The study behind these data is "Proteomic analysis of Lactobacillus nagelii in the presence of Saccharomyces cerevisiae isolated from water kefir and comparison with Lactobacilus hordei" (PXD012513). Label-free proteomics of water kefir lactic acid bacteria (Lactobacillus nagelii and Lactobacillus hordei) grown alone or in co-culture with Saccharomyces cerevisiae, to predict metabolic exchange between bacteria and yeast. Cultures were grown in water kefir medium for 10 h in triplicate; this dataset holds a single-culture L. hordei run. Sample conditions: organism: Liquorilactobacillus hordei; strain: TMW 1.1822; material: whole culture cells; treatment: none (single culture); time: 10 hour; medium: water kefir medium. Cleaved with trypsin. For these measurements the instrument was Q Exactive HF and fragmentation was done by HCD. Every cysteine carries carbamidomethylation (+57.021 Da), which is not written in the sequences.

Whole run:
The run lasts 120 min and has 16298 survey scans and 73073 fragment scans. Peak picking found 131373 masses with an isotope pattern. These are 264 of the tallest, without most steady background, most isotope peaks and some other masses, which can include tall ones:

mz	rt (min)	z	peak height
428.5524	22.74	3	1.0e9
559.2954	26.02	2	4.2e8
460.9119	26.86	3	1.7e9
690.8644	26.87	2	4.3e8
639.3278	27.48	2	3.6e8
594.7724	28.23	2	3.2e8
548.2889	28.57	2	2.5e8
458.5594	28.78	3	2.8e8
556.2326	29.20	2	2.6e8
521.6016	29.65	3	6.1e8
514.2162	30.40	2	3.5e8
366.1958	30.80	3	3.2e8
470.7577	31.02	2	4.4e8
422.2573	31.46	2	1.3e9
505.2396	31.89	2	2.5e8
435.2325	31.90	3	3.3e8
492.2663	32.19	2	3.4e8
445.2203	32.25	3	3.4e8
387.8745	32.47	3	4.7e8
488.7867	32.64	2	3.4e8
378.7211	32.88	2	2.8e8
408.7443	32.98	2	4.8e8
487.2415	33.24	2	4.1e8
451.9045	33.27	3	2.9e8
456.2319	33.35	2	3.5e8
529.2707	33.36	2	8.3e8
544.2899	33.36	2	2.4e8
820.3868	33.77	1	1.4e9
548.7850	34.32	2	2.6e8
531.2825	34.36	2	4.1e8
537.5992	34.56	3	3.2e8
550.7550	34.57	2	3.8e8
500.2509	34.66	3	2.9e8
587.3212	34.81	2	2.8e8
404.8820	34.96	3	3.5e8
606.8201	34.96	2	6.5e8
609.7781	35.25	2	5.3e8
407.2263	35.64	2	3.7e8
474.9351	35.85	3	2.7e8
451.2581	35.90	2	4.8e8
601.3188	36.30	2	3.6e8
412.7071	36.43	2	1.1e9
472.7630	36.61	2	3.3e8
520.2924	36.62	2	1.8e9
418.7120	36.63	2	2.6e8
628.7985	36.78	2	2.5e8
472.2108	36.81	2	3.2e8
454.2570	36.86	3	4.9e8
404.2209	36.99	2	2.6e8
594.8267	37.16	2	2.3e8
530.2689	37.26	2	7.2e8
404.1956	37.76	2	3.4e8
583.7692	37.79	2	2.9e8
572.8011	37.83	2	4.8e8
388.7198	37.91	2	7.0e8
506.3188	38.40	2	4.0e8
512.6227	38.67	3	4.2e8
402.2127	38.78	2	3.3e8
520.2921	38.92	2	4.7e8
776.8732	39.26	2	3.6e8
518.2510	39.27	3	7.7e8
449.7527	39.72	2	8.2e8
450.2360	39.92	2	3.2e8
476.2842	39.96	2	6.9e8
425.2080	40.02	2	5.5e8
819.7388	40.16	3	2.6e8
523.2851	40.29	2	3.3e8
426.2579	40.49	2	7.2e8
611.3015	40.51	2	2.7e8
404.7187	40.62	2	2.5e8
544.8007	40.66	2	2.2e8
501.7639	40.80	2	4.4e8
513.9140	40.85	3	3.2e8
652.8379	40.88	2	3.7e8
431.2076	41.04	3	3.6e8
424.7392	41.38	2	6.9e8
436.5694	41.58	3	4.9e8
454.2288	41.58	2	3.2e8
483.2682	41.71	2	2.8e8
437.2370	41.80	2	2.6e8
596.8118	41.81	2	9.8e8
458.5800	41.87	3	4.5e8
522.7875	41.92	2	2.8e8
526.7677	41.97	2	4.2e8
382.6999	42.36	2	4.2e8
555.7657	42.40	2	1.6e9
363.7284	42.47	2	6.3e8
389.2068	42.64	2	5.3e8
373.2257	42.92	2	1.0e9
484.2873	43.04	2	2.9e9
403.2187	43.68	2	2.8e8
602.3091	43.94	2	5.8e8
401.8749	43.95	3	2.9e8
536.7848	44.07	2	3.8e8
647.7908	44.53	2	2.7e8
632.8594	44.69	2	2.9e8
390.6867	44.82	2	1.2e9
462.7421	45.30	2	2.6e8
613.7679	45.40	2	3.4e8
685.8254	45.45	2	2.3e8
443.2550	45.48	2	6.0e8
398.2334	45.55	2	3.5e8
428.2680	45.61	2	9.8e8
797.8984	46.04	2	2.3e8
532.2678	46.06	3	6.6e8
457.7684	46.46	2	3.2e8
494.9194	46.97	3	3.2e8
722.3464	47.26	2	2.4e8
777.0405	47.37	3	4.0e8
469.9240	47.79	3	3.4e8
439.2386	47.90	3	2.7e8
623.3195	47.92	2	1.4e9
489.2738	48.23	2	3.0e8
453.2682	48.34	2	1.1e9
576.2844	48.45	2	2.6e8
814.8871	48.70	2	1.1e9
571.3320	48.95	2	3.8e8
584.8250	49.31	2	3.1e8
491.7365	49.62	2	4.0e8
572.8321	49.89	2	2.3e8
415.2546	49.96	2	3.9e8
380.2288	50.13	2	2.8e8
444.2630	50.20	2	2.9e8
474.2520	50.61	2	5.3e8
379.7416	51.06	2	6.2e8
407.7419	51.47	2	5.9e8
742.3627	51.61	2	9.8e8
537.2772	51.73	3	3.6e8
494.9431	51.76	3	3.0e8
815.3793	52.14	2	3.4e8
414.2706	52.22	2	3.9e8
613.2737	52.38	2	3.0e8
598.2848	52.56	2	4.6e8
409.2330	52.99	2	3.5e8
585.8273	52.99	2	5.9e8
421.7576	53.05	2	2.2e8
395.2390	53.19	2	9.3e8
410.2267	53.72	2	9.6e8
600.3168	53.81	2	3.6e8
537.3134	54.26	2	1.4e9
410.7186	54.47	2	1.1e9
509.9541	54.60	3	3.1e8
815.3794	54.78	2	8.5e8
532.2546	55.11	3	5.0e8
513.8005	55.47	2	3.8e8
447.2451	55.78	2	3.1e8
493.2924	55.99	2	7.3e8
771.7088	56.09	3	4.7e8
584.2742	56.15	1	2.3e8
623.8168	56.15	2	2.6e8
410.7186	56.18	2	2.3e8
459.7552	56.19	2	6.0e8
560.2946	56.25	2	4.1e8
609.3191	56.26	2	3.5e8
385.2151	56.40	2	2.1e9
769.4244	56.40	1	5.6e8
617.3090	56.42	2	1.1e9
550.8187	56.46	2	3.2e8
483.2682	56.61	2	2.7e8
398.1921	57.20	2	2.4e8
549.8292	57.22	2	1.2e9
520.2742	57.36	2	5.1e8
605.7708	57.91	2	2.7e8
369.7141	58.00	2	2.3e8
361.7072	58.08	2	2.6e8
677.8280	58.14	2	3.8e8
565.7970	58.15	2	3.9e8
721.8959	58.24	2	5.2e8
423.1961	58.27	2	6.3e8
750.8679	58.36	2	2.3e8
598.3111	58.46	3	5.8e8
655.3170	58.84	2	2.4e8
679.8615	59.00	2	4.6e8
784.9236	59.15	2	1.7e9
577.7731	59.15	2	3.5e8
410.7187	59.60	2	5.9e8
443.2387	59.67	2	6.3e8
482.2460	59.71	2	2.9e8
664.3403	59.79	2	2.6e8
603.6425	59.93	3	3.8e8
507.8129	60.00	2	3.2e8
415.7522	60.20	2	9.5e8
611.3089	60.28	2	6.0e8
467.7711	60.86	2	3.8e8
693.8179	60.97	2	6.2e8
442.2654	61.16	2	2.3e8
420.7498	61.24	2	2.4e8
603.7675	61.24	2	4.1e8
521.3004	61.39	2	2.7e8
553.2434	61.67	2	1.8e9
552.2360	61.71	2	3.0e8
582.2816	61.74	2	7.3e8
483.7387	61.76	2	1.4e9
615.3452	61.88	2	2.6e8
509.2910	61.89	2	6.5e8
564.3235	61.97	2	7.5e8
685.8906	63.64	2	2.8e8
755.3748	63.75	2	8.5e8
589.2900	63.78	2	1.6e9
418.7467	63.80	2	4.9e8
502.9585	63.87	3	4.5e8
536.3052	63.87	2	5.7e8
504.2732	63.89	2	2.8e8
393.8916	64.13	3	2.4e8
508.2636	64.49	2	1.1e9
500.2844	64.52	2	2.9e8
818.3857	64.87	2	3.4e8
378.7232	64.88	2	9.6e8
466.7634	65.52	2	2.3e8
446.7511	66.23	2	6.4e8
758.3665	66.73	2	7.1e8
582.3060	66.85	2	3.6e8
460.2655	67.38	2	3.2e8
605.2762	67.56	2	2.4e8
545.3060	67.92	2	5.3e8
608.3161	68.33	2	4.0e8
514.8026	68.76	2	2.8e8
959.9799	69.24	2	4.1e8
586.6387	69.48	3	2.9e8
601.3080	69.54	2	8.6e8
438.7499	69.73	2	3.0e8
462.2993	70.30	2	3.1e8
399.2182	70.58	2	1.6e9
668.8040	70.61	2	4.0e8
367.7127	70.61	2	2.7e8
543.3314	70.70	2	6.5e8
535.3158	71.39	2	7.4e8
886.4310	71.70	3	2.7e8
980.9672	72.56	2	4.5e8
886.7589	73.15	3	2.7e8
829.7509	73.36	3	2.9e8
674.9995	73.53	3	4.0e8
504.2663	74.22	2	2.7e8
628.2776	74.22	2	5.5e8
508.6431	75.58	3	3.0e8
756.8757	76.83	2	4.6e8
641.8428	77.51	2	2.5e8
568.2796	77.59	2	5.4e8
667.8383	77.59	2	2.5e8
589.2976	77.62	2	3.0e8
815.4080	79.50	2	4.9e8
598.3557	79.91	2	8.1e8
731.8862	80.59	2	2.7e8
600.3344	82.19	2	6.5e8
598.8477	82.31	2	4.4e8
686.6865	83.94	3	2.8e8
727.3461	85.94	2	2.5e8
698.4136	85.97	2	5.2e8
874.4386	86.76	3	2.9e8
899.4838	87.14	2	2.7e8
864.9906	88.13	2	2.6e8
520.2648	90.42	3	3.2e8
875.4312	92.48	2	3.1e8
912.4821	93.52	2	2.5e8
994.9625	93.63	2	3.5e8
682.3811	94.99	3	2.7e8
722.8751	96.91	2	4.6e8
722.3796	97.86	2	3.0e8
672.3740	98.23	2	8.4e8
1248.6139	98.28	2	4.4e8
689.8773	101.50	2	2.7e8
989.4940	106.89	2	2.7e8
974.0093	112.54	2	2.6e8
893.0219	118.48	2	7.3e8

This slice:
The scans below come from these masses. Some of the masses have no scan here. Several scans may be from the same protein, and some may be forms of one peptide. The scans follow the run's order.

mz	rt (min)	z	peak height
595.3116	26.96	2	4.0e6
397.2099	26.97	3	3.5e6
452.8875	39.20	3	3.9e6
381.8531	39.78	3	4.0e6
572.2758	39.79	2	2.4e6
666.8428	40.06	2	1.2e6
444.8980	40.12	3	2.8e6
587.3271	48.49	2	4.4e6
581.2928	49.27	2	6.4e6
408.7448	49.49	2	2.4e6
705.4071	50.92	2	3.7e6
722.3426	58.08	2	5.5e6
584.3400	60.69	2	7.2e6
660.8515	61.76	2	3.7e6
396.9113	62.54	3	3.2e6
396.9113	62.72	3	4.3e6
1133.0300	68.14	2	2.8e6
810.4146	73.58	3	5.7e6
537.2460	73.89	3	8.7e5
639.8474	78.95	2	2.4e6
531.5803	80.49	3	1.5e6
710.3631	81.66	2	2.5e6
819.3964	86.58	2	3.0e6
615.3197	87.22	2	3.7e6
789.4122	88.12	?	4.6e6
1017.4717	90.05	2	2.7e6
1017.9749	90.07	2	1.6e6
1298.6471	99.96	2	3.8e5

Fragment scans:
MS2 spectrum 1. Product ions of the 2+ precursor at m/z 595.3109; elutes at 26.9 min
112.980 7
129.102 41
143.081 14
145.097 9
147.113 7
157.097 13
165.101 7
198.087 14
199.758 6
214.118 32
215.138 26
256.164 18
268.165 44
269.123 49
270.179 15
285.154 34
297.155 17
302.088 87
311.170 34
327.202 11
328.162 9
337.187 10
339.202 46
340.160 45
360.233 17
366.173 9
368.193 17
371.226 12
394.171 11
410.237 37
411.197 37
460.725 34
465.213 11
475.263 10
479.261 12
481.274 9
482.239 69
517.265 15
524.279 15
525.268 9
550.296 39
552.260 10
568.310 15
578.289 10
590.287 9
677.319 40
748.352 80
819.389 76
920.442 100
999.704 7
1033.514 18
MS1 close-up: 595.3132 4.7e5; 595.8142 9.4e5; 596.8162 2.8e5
Ions assigned: 360.233 = y3 +KGR, 475.263 = y4 +D, 590.287 = y5 +D, 677.319 = y6 +S, 748.352 = y7 +A, 819.389 = y8 +A, 920.442 = y9 +T, 460.725 = y9^2, 1033.514 = y10 +I, 517.265 = y10^2, 157.097 = b2 +GV, 270.179 = b3 +I, 371.226 = b4 +T, 366.173 = y7-NH3^2, 129.102 = a2
Match: GVITAASDDKGR (high)

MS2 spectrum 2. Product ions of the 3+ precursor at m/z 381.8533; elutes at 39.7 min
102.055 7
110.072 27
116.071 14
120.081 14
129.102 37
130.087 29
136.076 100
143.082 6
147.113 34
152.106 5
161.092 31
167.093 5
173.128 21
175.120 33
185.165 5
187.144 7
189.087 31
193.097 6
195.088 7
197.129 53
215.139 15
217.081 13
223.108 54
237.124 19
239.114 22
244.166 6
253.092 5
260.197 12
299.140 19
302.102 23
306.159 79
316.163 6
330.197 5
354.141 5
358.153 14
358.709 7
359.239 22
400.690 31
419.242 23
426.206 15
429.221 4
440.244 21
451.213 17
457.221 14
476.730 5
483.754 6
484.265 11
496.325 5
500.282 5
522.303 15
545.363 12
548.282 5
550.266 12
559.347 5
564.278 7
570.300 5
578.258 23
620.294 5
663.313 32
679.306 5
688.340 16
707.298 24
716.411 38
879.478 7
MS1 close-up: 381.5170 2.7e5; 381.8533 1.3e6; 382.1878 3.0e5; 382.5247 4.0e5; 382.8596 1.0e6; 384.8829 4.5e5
Ions assigned: 175.120 = y1 +R, 306.159 = y2 +M, 419.242 = y3 +I, 548.282 = y4 +E, 663.313 = y5 +D, 400.690 = y6^2 +H, 451.213 = y7^2 +T, 578.258 = b5-H2O, 707.298 = b6-H2O, 102.055 = a1, 215.139 = a2, 354.141 = THD internal, 110.072 = imm(H)
Match: ELTHDEIMR (high)

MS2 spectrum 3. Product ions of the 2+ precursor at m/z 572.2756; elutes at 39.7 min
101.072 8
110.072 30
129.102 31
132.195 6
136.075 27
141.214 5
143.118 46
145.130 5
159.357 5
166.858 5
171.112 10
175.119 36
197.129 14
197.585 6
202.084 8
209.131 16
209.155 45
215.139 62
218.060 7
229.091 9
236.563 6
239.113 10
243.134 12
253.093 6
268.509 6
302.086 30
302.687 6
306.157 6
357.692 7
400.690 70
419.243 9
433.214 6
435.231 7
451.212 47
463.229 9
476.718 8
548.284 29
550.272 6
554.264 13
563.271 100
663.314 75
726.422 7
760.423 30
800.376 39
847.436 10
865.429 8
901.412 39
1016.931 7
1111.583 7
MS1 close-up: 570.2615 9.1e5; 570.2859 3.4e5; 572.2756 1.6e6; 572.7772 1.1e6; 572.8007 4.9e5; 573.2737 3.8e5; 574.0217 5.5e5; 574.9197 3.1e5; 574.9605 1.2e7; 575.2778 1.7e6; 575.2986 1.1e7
Same neutral mass as scan 2, at another charge and at about the same time. The peaks in common include that scan's y1, y2, y3, y4, y5, y6^2 and y7^2.
Ions assigned: 175.119 = y1 +R, 306.157 = y2 +M, 419.243 = y3 +I, 548.284 = y4 +E, 663.314 = y5 +D, 800.376 = y6 +H, 400.690 = y6^2, 901.412 = y7 +T, 451.212 = y7^2, 243.134 = b2 +EL, 463.229 = b4-H2O, 215.139 = a2, 563.271 = prec-H2O^2, 239.113 = TH internal, 253.093 = HD internal, 110.072 = imm(H)
Match: ELTHDEIMR (high)

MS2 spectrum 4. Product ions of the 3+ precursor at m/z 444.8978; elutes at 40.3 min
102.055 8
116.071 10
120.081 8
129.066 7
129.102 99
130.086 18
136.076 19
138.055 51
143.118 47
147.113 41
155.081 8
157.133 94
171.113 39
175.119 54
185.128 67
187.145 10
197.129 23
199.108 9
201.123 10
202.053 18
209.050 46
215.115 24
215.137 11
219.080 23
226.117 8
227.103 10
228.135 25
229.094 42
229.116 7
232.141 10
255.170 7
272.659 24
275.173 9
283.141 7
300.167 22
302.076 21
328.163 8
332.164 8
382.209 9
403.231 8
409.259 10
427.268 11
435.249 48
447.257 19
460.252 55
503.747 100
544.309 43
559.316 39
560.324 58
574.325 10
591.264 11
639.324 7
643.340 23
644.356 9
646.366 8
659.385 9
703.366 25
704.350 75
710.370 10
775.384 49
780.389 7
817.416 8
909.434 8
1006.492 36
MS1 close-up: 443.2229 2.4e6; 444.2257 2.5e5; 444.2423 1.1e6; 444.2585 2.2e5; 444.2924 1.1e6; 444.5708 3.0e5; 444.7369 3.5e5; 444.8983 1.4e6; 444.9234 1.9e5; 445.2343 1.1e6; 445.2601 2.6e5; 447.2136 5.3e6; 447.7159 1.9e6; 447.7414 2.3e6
Ions assigned: 147.113 = y1 +K, 780.389 = y6, 909.434 = y7 +E, 1006.492 = y8 +P, 503.747 = y8^2, 171.113 = b2 +VA, 228.135 = b3 +G, 129.102 = y1-H2O, 130.086 = y1-NH3, 143.118 = a2, 102.055 = imm(E), 120.081 = imm(F)
Match: VAGVPENEDFKK (fairly high)

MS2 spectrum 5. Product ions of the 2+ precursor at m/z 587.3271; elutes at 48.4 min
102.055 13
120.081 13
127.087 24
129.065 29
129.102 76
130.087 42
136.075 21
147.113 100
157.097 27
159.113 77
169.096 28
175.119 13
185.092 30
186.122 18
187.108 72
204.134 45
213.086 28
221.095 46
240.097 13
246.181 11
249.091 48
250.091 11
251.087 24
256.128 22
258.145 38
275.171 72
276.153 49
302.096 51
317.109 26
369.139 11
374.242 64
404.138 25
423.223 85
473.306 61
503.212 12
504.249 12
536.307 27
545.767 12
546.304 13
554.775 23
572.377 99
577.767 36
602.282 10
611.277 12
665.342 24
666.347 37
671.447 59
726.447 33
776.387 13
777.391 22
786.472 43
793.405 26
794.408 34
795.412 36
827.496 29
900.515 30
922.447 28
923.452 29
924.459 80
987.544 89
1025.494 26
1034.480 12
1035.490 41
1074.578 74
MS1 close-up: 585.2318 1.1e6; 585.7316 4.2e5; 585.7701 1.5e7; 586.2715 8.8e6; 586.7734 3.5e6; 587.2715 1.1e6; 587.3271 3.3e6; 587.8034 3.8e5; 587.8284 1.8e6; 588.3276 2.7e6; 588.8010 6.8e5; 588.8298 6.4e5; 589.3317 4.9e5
Ions assigned: 147.113 = y1 +K, 204.134 = y2 +G, 275.171 = y3 +A, 374.242 = y4 +V, 473.306 = y5 +V, 572.377 = y6 +V, 671.447 = y7 +V, 786.472 = y8 +D, 900.515 = y9 +N, 987.544 = y10 +S, 1074.578 = y11 +S, 187.108 = b2 +VS, 503.212 = b5 +SND, 602.282 = b6 +V, 129.102 = y1-H2O, 130.087 = y1-NH3, 186.122 = y2-H2O, 258.145 = y3-NH3, 169.096 = b2-H2O, 256.128 = b3-H2O, 159.113 = a2, 129.065 = AG internal, 317.109 = SND internal, 404.138 = SSND internal
Match: VSSNDVVVVAGK (high)
Apparently also in the isolation window: M[Oxidation]TEQEIFEK, charge 2, m/z 585.77; its peaks: 249.091 = b2, 276.153 = y2, 423.223 = y3, 536.307 = y4, 793.405 = y6, 922.447 = y7

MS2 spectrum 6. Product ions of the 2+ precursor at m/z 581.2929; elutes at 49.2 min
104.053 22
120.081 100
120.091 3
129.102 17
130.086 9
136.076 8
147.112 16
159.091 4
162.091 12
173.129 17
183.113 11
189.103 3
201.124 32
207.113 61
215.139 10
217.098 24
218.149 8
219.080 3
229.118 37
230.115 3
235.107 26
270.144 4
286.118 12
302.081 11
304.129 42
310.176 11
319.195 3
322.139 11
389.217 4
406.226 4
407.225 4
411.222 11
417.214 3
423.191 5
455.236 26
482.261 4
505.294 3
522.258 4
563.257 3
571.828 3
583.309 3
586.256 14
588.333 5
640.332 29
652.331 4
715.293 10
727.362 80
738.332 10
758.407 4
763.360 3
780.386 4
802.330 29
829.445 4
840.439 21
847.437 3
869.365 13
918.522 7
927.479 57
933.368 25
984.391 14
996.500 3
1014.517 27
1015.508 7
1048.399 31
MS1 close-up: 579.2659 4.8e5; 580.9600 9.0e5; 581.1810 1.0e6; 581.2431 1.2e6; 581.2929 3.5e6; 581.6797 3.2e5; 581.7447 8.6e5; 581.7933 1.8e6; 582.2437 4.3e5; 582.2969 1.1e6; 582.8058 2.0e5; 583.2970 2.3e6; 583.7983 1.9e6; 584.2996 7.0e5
Ions assigned: 147.112 = y1 +K, 310.176 = y2 +Y, 411.222 = y3 +T, 482.261 = y4 +A, 583.309 = y5 +T, 640.332 = y6 +G, 727.362 = y7 +S, 840.439 = y8 +L, 927.479 = y9 +S, 1014.517 = y10 +S, 235.107 = b2 +FS, 322.139 = b3 +S, 522.258 = b5 +LS, 129.102 = y1-H2O, 130.086 = y1-NH3, 455.236 = y9-H2O^2, 996.500 = y10-H2O, 217.098 = b2-H2O, 304.129 = b3-H2O, 417.214 = b4-H2O, 207.113 = a2, 173.129 = SL-CO internal, 183.113 = SL-H2O internal, 201.124 = SL internal, 230.115 = GTA internal, 120.081 = imm(F), 136.076 = imm(Y)
Match: FSSLSGTATYK (high)

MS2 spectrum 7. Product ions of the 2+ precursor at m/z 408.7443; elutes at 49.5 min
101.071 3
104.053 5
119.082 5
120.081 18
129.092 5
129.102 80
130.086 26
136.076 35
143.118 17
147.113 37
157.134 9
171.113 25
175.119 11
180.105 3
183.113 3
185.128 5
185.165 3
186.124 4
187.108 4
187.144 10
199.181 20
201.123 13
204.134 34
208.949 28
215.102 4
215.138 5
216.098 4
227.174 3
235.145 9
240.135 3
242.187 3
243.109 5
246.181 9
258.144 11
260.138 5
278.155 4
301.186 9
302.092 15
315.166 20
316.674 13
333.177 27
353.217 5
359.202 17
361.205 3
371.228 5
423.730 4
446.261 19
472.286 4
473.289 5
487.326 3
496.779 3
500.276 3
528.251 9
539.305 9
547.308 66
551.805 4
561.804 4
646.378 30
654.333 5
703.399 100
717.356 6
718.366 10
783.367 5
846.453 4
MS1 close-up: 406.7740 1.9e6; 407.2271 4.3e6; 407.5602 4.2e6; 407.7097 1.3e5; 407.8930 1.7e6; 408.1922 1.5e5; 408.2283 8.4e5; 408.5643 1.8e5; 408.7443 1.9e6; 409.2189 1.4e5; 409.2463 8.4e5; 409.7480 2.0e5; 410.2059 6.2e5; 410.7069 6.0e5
Ions assigned: 147.113 = y1 +K, 204.134 = y2 +G, 333.177 = y3 +E, 446.261 = y4 +I, 547.308 = y5 +T, 646.378 = y6 +V, 703.399 = y7 +G, 171.113 = b2 +LG, 371.228 = b4 +VT, 129.102 = y1-H2O, 130.086 = y1-NH3, 186.124 = y2-H2O, 187.108 = y2-NH3, 315.166 = y3-H2O, 353.217 = b4-H2O, 143.118 = a2, 242.187 = a3, 183.113 = VT-H2O internal, 187.144 = TI-CO internal, 201.123 = VT internal, 215.138 = TI internal, 240.135 = GVT-H2O internal, 258.144 = GVT internal
Match: LGVTIEGK (high)

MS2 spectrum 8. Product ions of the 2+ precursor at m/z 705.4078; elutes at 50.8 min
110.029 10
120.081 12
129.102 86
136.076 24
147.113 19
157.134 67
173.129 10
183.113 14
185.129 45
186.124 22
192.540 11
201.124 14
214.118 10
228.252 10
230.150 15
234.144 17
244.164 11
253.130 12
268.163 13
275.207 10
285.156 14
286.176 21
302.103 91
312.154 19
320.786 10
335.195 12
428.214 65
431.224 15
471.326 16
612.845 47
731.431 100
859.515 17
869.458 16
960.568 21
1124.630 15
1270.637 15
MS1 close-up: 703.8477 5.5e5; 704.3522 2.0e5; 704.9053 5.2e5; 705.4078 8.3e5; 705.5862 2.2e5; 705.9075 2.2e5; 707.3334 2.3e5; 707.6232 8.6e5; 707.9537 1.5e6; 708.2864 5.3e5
Ions assigned: 147.113 = y1 +K, 234.144 = y2 +S, 335.195 = y3 +T, 731.431 = y7, 960.568 = y9 +TK, 612.845 = y11^2 +TY, 185.129 = b2 +AI, 286.176 = b3 +T, 129.102 = y1-H2O, 268.163 = b3-H2O, 157.134 = a2, 173.129 = LS-CO internal, 183.113 = LS-H2O internal, 201.124 = LS internal, 230.150 = TK internal, 136.076 = imm(Y)
Match: AITYTKPLSVTSK with an M+1 precursor (high)

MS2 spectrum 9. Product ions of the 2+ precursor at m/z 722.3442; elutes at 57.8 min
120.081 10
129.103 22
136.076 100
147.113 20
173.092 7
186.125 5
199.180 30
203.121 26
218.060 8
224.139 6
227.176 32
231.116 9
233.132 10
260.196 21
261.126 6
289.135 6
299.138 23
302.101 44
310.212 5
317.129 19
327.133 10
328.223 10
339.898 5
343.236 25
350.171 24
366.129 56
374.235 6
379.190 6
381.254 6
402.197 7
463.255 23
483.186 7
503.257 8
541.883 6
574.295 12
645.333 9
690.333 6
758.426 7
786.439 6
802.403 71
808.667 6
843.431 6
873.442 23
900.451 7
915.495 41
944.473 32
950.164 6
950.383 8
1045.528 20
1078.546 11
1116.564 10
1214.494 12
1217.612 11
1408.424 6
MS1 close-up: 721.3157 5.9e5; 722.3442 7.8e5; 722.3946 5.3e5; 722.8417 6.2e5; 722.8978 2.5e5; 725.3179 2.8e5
Ions assigned: 147.113 = y1 +K, 260.196 = y2 +L, 374.235 = y3 +N, 802.403 = y7, 915.495 = y8 +L, 1078.546 = y9 +Y, 366.129 = b3 +SDY, 129.103 = y1-H2O, 136.076 = imm(Y)
Match: SDYYLGNEQNLK (fairly high)
Apparently also in the isolation window: LLTATADLAANQNK, charge 2, m/z 722.40; its peaks: 227.176 = b2, 328.223 = b3, 503.257 = y4, 574.295 = y5, 645.333 = y6, 873.442 = y8, 944.473 = y9, 1045.528 = y10, 1116.564 = y11, 1217.612 = y12

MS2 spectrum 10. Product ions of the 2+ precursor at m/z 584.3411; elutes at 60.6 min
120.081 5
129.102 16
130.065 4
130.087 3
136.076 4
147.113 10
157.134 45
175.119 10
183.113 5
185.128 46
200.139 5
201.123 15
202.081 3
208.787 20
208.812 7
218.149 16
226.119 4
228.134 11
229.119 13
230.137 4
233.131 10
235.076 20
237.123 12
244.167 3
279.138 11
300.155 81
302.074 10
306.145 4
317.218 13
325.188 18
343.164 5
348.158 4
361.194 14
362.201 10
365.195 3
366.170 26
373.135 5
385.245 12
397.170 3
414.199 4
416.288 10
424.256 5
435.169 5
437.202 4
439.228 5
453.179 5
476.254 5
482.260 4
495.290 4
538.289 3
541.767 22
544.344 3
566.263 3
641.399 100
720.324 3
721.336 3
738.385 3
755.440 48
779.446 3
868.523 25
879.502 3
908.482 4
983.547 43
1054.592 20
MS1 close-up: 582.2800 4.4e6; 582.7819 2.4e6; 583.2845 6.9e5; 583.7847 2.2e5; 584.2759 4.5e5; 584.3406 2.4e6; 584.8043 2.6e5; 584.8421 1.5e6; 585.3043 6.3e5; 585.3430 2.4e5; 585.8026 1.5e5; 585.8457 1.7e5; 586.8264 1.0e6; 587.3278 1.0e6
Ions assigned: 147.113 = y1 +K, 218.149 = y2 +A, 317.218 = y3 +V, 416.288 = y4 +V, 544.344 = y5 +Q, 641.399 = y6 +P, 755.440 = y7 +N, 868.523 = y8 +L, 983.547 = y9 +D, 1054.592 = y10 +A, 185.128 = b2 +LA, 300.155 = b3 +D, 129.102 = y1-H2O, 130.087 = y1-NH3, 200.139 = y2-H2O, 201.123 = y2-NH3, 157.134 = a2, 226.119 = PQ internal, 228.134 = LN internal, 229.119 = DL internal, 325.188 = LNP internal, 414.199 = ADLN internal, 424.256 = PQVV internal, 439.228 = NPQV internal, 495.290 = PQVVA internal
Match: LADLNPQVVAK (high)

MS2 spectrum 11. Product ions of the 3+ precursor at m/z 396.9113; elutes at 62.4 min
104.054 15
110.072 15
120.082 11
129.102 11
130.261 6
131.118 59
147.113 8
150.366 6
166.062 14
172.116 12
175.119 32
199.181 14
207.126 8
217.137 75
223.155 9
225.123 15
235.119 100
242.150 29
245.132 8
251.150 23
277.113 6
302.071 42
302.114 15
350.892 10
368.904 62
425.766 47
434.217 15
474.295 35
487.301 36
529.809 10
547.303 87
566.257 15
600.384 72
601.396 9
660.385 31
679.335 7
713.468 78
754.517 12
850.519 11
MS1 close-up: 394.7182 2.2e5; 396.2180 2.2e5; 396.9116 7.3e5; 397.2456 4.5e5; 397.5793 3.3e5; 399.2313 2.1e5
Ions assigned: 175.119 = y1 +R, 487.301 = y4 +QAI, 600.384 = y5 +L, 713.468 = y6 +I, 850.519 = y7 +H, 425.766 = y7^2, 474.295 = y8^2 +P, 242.150 = b2 +LQ, 529.809 = y9-NH3^2, 225.123 = b2-NH3, 660.385 = PHILQA internal, 110.072 = imm(H)
Match: LQPHILQAIR (high)

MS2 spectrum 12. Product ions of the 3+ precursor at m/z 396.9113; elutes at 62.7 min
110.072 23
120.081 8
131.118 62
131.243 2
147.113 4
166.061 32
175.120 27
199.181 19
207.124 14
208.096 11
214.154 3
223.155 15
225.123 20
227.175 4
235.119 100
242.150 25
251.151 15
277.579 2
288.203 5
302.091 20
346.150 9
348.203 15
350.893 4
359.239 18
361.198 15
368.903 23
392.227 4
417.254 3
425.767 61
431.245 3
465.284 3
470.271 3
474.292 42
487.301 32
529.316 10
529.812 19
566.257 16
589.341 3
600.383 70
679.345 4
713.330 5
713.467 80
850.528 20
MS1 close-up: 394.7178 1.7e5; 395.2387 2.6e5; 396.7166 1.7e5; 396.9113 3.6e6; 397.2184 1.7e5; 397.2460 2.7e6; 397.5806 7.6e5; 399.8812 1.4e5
Same precursor as scan 11 and at about the same time. Recurring here: scan 11's b2, y1, y4, y5, y6, y7, y7^2 and y8^2.
Ions assigned: 175.120 = y1 +R, 288.203 = y2 +I, 359.239 = y3 +A, 487.301 = y4 +Q, 600.383 = y5 +L, 713.467 = y6 +I, 850.528 = y7 +H, 425.767 = y7^2, 474.292 = y8^2 +P, 242.150 = b2 +LQ, 589.341 = b5 +PHI, 470.271 = y4-NH3, 417.254 = y7-NH3^2, 529.812 = y9-NH3^2, 225.123 = b2-NH3, 214.154 = a2, 199.181 = IL-CO internal, 207.124 = PH-CO internal, 223.155 = HI-CO internal, 227.175 = IL internal, 235.119 = PH internal, 251.151 = HI internal, 348.203 = PHI internal, 110.072 = imm(H)
Match: LQPHILQAIR (high)

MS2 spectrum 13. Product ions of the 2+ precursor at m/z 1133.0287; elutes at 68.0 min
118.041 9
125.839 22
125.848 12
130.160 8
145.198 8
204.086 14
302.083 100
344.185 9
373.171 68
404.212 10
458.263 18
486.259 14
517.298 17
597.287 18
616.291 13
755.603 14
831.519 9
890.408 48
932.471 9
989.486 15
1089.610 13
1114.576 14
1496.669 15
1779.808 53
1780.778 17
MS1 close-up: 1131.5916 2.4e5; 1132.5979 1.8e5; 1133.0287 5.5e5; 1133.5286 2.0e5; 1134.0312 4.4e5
Ions assigned: 932.471 = y9, 989.486 = y10 +G, 1496.669 = y15, 1779.808 = y18 +PGE, 890.408 = y18^2, 373.171 = b4, 486.259 = b5 +I, 458.263 = a5
Match: TGVDIPGEASGYEGPSTQSDIGK (low)

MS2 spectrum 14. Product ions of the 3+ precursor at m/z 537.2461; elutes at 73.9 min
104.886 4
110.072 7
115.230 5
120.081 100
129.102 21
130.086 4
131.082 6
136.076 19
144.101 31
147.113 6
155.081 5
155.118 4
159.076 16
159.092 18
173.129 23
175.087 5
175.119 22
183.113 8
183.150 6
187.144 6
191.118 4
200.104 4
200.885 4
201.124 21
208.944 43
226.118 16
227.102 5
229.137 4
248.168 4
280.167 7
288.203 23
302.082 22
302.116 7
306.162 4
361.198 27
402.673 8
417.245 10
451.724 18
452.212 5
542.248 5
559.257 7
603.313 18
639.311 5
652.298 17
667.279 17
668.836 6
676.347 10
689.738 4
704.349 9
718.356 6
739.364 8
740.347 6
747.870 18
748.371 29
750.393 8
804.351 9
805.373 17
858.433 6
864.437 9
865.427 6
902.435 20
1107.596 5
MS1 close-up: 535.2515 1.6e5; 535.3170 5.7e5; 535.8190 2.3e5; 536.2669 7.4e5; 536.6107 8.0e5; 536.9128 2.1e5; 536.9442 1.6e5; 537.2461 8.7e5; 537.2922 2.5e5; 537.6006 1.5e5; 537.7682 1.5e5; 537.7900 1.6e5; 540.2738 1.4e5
Ions assigned: 175.119 = y1 +R, 667.279 = y6, 804.351 = y7 +H, 402.673 = y7^2, 452.212 = y8^2 +V, 559.257 = y10^2 +DV, 652.298 = y11^2 +W, 159.076 = b2 +TG, 805.373 = b7, 740.347 = y7-CH4SO, 131.082 = a2, 110.072 = imm(H), 120.081 = imm(F), 159.092 = imm(W)
Match: TGFWDVVHGSNSM[Oxidation]R with an M+1 precursor (high)

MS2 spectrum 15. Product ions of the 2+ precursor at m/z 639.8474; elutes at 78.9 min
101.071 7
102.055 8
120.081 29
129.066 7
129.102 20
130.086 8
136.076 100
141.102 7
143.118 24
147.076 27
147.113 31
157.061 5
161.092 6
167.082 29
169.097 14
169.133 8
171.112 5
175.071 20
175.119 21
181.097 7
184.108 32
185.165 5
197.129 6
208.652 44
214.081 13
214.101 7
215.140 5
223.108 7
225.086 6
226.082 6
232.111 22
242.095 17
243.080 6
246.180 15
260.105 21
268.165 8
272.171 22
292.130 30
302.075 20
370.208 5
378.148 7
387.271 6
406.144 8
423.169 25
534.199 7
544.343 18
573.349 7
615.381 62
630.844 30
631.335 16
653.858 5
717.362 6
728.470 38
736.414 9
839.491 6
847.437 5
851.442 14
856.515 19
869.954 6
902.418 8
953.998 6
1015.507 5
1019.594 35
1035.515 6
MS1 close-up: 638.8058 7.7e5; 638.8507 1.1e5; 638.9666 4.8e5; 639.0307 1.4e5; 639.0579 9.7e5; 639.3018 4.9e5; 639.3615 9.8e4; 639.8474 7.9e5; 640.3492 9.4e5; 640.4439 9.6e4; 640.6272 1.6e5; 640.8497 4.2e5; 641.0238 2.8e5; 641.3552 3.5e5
Ions assigned: 147.113 = y1 +K, 246.180 = y2 +V, 544.343 = y5 +NAL, 615.381 = y6 +A, 728.470 = y7 +I, 856.515 = y8 +Q, 1019.594 = y9 +Y, 260.105 = b2 +QM, 423.169 = b3 +Y, 129.102 = y1-H2O, 130.086 = y1-NH3, 839.491 = y8-NH3, 242.095 = b2-H2O, 243.080 = b2-NH3, 406.144 = b3-NH3, 534.199 = b4-NH3, 902.418 = b8-H2O, 1015.507 = b9-H2O, 101.071 = a1, 232.111 = a2, 630.844 = prec-H2O^2, 631.335 = prec-NH3^2, 292.130 = YQ internal, 370.208 = IANA internal, 136.076 = imm(Y)
Match: QMYQIANALVK (high)

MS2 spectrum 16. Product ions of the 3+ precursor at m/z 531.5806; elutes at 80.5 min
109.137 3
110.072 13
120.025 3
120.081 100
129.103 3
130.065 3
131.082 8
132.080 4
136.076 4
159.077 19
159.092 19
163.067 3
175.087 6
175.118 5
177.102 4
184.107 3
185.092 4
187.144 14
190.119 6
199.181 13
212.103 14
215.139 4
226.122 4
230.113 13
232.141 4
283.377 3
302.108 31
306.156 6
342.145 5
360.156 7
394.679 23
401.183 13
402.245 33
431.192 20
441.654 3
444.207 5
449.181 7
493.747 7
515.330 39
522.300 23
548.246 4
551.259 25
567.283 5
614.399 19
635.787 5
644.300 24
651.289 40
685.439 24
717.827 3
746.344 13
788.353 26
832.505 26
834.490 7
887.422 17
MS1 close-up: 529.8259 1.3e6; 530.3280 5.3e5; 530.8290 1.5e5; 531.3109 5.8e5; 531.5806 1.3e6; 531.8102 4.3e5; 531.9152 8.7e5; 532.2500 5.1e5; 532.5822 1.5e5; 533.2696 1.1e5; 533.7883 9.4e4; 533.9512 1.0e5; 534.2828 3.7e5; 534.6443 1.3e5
Ions assigned: 175.118 = y1 +R, 306.156 = y2 +M, 651.289 = y6, 788.353 = y7 +H, 394.679 = y7^2, 887.422 = y8 +V, 444.207 = y8^2, 493.747 = y9^2 +V, 551.259 = y10^2 +D, 717.827 = y12^2 +FW, 746.344 = y13^2 +G, 159.077 = b2 +TG, 644.300 = b12^2, 635.787 = b12-NH3^2, 131.082 = a2, 401.183 = WDV internal, 449.181 = FWD internal, 110.072 = imm(H), 120.081 = imm(F), 159.092 = imm(W)
Match: TGFWDVVHGSNSMR (high)

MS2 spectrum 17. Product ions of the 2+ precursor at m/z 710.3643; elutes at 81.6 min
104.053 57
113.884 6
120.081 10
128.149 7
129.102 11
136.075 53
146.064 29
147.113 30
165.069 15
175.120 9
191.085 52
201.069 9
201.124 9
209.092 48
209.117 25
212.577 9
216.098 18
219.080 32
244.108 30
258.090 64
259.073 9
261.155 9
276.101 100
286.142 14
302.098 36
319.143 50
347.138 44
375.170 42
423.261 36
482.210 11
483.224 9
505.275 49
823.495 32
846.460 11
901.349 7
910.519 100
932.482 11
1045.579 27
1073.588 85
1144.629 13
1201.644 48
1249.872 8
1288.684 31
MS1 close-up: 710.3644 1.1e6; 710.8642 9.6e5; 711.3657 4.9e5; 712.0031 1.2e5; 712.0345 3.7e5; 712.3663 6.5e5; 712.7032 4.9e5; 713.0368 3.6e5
Ions assigned: 147.113 = y1 +K, 423.261 = y3 +YL, 823.495 = y7, 910.519 = y8 +S, 1073.588 = y9 +Y, 1144.629 = y10 +A, 1201.644 = y11 +G, 1288.684 = y12 +S, 219.080 = b2 +MS, 276.101 = b3 +G, 347.138 = b4 +A, 129.102 = y1-H2O, 201.069 = b2-H2O, 258.090 = b3-H2O, 191.085 = a2, 319.143 = a4, 201.124 = SL internal, 216.098 = SGA internal, 104.053 = imm(M), 136.075 = imm(Y)
Match: MSGAYSLSTVYLK (high)

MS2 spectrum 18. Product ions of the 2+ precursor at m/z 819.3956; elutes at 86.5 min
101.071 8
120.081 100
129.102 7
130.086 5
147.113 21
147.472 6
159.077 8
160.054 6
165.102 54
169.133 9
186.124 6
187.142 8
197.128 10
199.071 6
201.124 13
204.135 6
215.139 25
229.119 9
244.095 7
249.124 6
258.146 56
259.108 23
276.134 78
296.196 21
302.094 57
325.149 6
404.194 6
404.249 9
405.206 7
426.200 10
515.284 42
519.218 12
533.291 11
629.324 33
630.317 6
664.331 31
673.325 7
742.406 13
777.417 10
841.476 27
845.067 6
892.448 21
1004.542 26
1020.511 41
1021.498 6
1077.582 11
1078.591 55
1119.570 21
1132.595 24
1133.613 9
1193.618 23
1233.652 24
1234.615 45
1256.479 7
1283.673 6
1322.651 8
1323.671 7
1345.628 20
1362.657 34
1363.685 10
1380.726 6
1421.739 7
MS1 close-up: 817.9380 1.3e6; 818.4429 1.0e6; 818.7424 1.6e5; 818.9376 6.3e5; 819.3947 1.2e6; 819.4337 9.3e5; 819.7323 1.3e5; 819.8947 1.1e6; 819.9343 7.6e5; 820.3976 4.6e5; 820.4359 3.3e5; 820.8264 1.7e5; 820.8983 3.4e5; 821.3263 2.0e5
Ions assigned: 147.113 = y1 +K, 404.249 = y4 +SAV, 533.291 = y5 +E, 664.331 = y6 +M, 777.417 = y7 +I, 892.448 = y8 +D, 1020.511 = y9 +Q, 1119.570 = y10 +V, 1234.615 = y11 +D, 1362.657 = y12 +Q, 276.134 = b2 +FQ, 404.194 = b3 +Q, 519.218 = b4 +D, 129.102 = y1-H2O, 130.086 = y1-NH3, 515.284 = y5-H2O, 1345.628 = y12-NH3, 673.325 = y12-NH3^2, 259.108 = b2-NH3, 159.077 = SA internal, 201.124 = DI-CO internal, 229.119 = DI internal, 244.095 = QD internal, 258.146 = SAV internal, 101.071 = imm(Q), 120.081 = imm(F)
Match: FQQDVQDIMESAVK (high)

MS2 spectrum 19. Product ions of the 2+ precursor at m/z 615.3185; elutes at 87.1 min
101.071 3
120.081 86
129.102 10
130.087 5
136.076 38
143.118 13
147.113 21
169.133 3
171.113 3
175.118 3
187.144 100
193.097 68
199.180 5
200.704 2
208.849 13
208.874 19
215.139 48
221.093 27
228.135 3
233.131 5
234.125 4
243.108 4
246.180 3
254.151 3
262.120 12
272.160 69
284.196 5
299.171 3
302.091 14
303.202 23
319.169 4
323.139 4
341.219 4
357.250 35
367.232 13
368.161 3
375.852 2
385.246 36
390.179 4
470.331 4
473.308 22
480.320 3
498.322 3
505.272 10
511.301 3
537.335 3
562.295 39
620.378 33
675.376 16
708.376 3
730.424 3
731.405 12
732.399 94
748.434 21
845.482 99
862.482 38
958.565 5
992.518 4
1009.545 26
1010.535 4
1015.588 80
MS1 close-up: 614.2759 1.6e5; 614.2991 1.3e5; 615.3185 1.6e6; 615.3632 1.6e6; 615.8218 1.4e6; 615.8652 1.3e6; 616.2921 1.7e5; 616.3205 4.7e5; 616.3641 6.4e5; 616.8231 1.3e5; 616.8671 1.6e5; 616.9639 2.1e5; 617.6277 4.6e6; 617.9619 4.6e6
Ions assigned: 147.113 = y1 +K, 246.180 = y2 +V, 303.202 = y3 +G, 473.308 = y5 +GL, 620.378 = y6 +F, 748.434 = y7 +Q, 862.482 = y8 +N, 1009.545 = y9 +F, 505.272 = y9^2, 221.093 = b2 +GY, 368.161 = b3 +F, 129.102 = y1-H2O, 130.087 = y1-NH3, 731.405 = y7-NH3, 992.518 = y9-NH3, 193.097 = a2, 228.135 = GLG internal, 390.179 = FNQ internal, 101.071 = imm(Q), 120.081 = imm(F), 136.076 = imm(Y)
Match: GYFNQFGLGVK (high)
Apparently also in the isolation window: TIGIIGLGSVGSR, charge 2, m/z 615.36; its peaks: 175.118 = y1, 215.139 = b2, 272.160 = b3, 319.169 = y3, 385.246 = b4, 562.295 = y6, 675.376 = y7, 732.399 = y8, 845.482 = y9, 958.565 = y10, 1015.588 = y11

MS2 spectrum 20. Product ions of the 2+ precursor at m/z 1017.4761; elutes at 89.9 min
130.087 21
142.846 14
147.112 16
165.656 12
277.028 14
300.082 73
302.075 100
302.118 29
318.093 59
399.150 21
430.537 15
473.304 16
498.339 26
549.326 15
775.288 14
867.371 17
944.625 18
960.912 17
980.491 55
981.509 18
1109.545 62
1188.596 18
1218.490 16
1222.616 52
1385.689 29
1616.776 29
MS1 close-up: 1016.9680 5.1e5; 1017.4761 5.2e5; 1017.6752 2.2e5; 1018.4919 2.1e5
Ions assigned: 147.112 = y1 +K, 473.304 = y4 +NVL, 980.491 = y8, 1109.545 = y9 +E, 1222.616 = y10 +I, 1385.689 = y11 +Y, 1616.776 = y14 +GSS, 318.093 = b3 +DDS, 130.087 = y1-NH3, 300.082 = b3-H2O, 399.150 = b4-H2O
Match: DDSVGSSYIESQYENVLK with an M+1 precursor (fairly high)

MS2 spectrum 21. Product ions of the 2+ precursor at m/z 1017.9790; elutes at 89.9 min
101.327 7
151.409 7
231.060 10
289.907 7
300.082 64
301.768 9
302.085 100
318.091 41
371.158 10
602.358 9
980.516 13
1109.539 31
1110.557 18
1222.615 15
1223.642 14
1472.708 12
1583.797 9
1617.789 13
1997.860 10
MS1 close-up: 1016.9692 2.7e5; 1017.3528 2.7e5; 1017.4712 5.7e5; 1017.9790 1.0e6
Ions assigned: 602.358 = y5, 980.516 = y8 +SQY, 1109.539 = y9 +E, 1222.615 = y10 +I, 1472.708 = y12 +SY, 231.060 = b2 +DD, 318.091 = b3 +S, 300.082 = b3-H2O
Match: DDSVGSSYIESQYENVLK with an M+2 precursor (fairly high)

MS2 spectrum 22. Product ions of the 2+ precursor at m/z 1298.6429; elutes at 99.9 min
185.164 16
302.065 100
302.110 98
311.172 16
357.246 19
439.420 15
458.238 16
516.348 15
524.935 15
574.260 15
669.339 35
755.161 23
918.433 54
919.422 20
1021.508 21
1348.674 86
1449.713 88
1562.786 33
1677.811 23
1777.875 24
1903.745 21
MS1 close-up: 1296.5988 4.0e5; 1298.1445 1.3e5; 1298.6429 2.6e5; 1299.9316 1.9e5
Ions assigned: 357.246 = y3 +PIK, 1348.674 = y12, 1449.713 = y13 +T, 1562.786 = y14 +I, 1777.875 = y17 +SGA, 574.260 = b7, 311.172 = b4-H2O, 669.339 = b8-H2O
Match: GATVMGGLMSGAITPTSNTFTDQPIK with an M+1 precursor (low)

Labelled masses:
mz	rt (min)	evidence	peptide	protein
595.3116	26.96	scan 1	GVITAASDDKGR	Pseudouridine synthase (A0A3S6QP99)
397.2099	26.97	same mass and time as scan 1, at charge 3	GVITAASDDKGR	Pseudouridine synthase (A0A3S6QP99)
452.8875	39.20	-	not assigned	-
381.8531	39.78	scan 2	ELTHDEIMR	Pseudouridine synthase (A0A3S6QP99)
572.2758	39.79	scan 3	ELTHDEIMR	Pseudouridine synthase (A0A3S6QP99)
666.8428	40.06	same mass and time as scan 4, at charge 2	VAGVPENEDFKK	Pseudouridine synthase (A0A3S6QP99)
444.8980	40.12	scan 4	VAGVPENEDFKK	Pseudouridine synthase (A0A3S6QP99)
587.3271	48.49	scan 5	VSSNDVVVVAGK	Pseudouridine synthase (A0A3S6QP99)
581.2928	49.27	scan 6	FSSLSGTATYK	Penicillin-binding protein (A0A3S6QQ09)
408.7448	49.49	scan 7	LGVTIEGK	Pseudouridine synthase (A0A3S6QP99)
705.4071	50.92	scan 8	AITYTKPLSVTSK with an M+1 precursor	Penicillin-binding protein (A0A3S6QQ09)
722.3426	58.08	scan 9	SDYYLGNEQNLK	Penicillin-binding protein (A0A3S6QQ09)
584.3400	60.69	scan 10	LADLNPQVVAK	Penicillin-binding protein (A0A3S6QQ09)
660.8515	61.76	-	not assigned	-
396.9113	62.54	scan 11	LQPHILQAIR	Penicillin-binding protein (A0A3S6QQ09)
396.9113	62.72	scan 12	LQPHILQAIR	Penicillin-binding protein (A0A3S6QQ09)
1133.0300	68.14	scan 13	TGVDIPGEASGYEGPSTQSDIGK (uncertain)	Penicillin-binding protein (A0A3S6QQ09), if the peptide is right
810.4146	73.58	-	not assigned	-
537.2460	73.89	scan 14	TGFWDVVHGSNSM[Oxidation]R with an M+1 precursor	Penicillin-binding protein (A0A3S6QQ09)
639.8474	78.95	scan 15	QMYQIANALVK	Penicillin-binding protein (A0A3S6QQ09)
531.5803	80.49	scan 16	TGFWDVVHGSNSMR	Penicillin-binding protein (A0A3S6QQ09)
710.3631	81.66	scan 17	MSGAYSLSTVYLK	Penicillin-binding protein (A0A3S6QQ09)
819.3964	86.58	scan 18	FQQDVQDIMESAVK	Penicillin-binding protein (A0A3S6QQ09)
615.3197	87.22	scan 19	GYFNQFGLGVK	Penicillin-binding protein (A0A3S6QQ09)
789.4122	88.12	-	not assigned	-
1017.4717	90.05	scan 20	DDSVGSSYIESQYENVLK with an M+1 precursor	Penicillin-binding protein (A0A3S6QQ09)
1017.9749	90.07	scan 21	DDSVGSSYIESQYENVLK with an M+2 precursor	Penicillin-binding protein (A0A3S6QQ09)
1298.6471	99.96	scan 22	GATVMGGLMSGAITPTSNTFTDQPIK with an M+1 precursor (uncertain)	Penicillin-binding protein (A0A3S6QQ09), if the peptide is right

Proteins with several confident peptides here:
- Scans 1, 2, 3, 4, 5 and 7: 5 peptides of Pseudouridine synthase (BSQ49_06405, A0A3S6QP99, Liquorilactobacillus hordei). These scans cover residues 45-56, 73-84, 139-150, 153-160 and 227-235 of its 239 residues.
- Scans 6, 8, 9, 10, 11, 12, 14, 15, 16, 17, 18, 19, 20 and 21: 11 peptides of Penicillin-binding protein (BSQ49_07740, A0A3S6QQ09, Liquorilactobacillus hordei). These scans cover residues 88-111, 126-137, 150-160, 189-201, 269-286, 324-337, 486-496, 550-559, 594-607 and 612-622 of its 691 residues. Scans 13 and 22 may belong here too.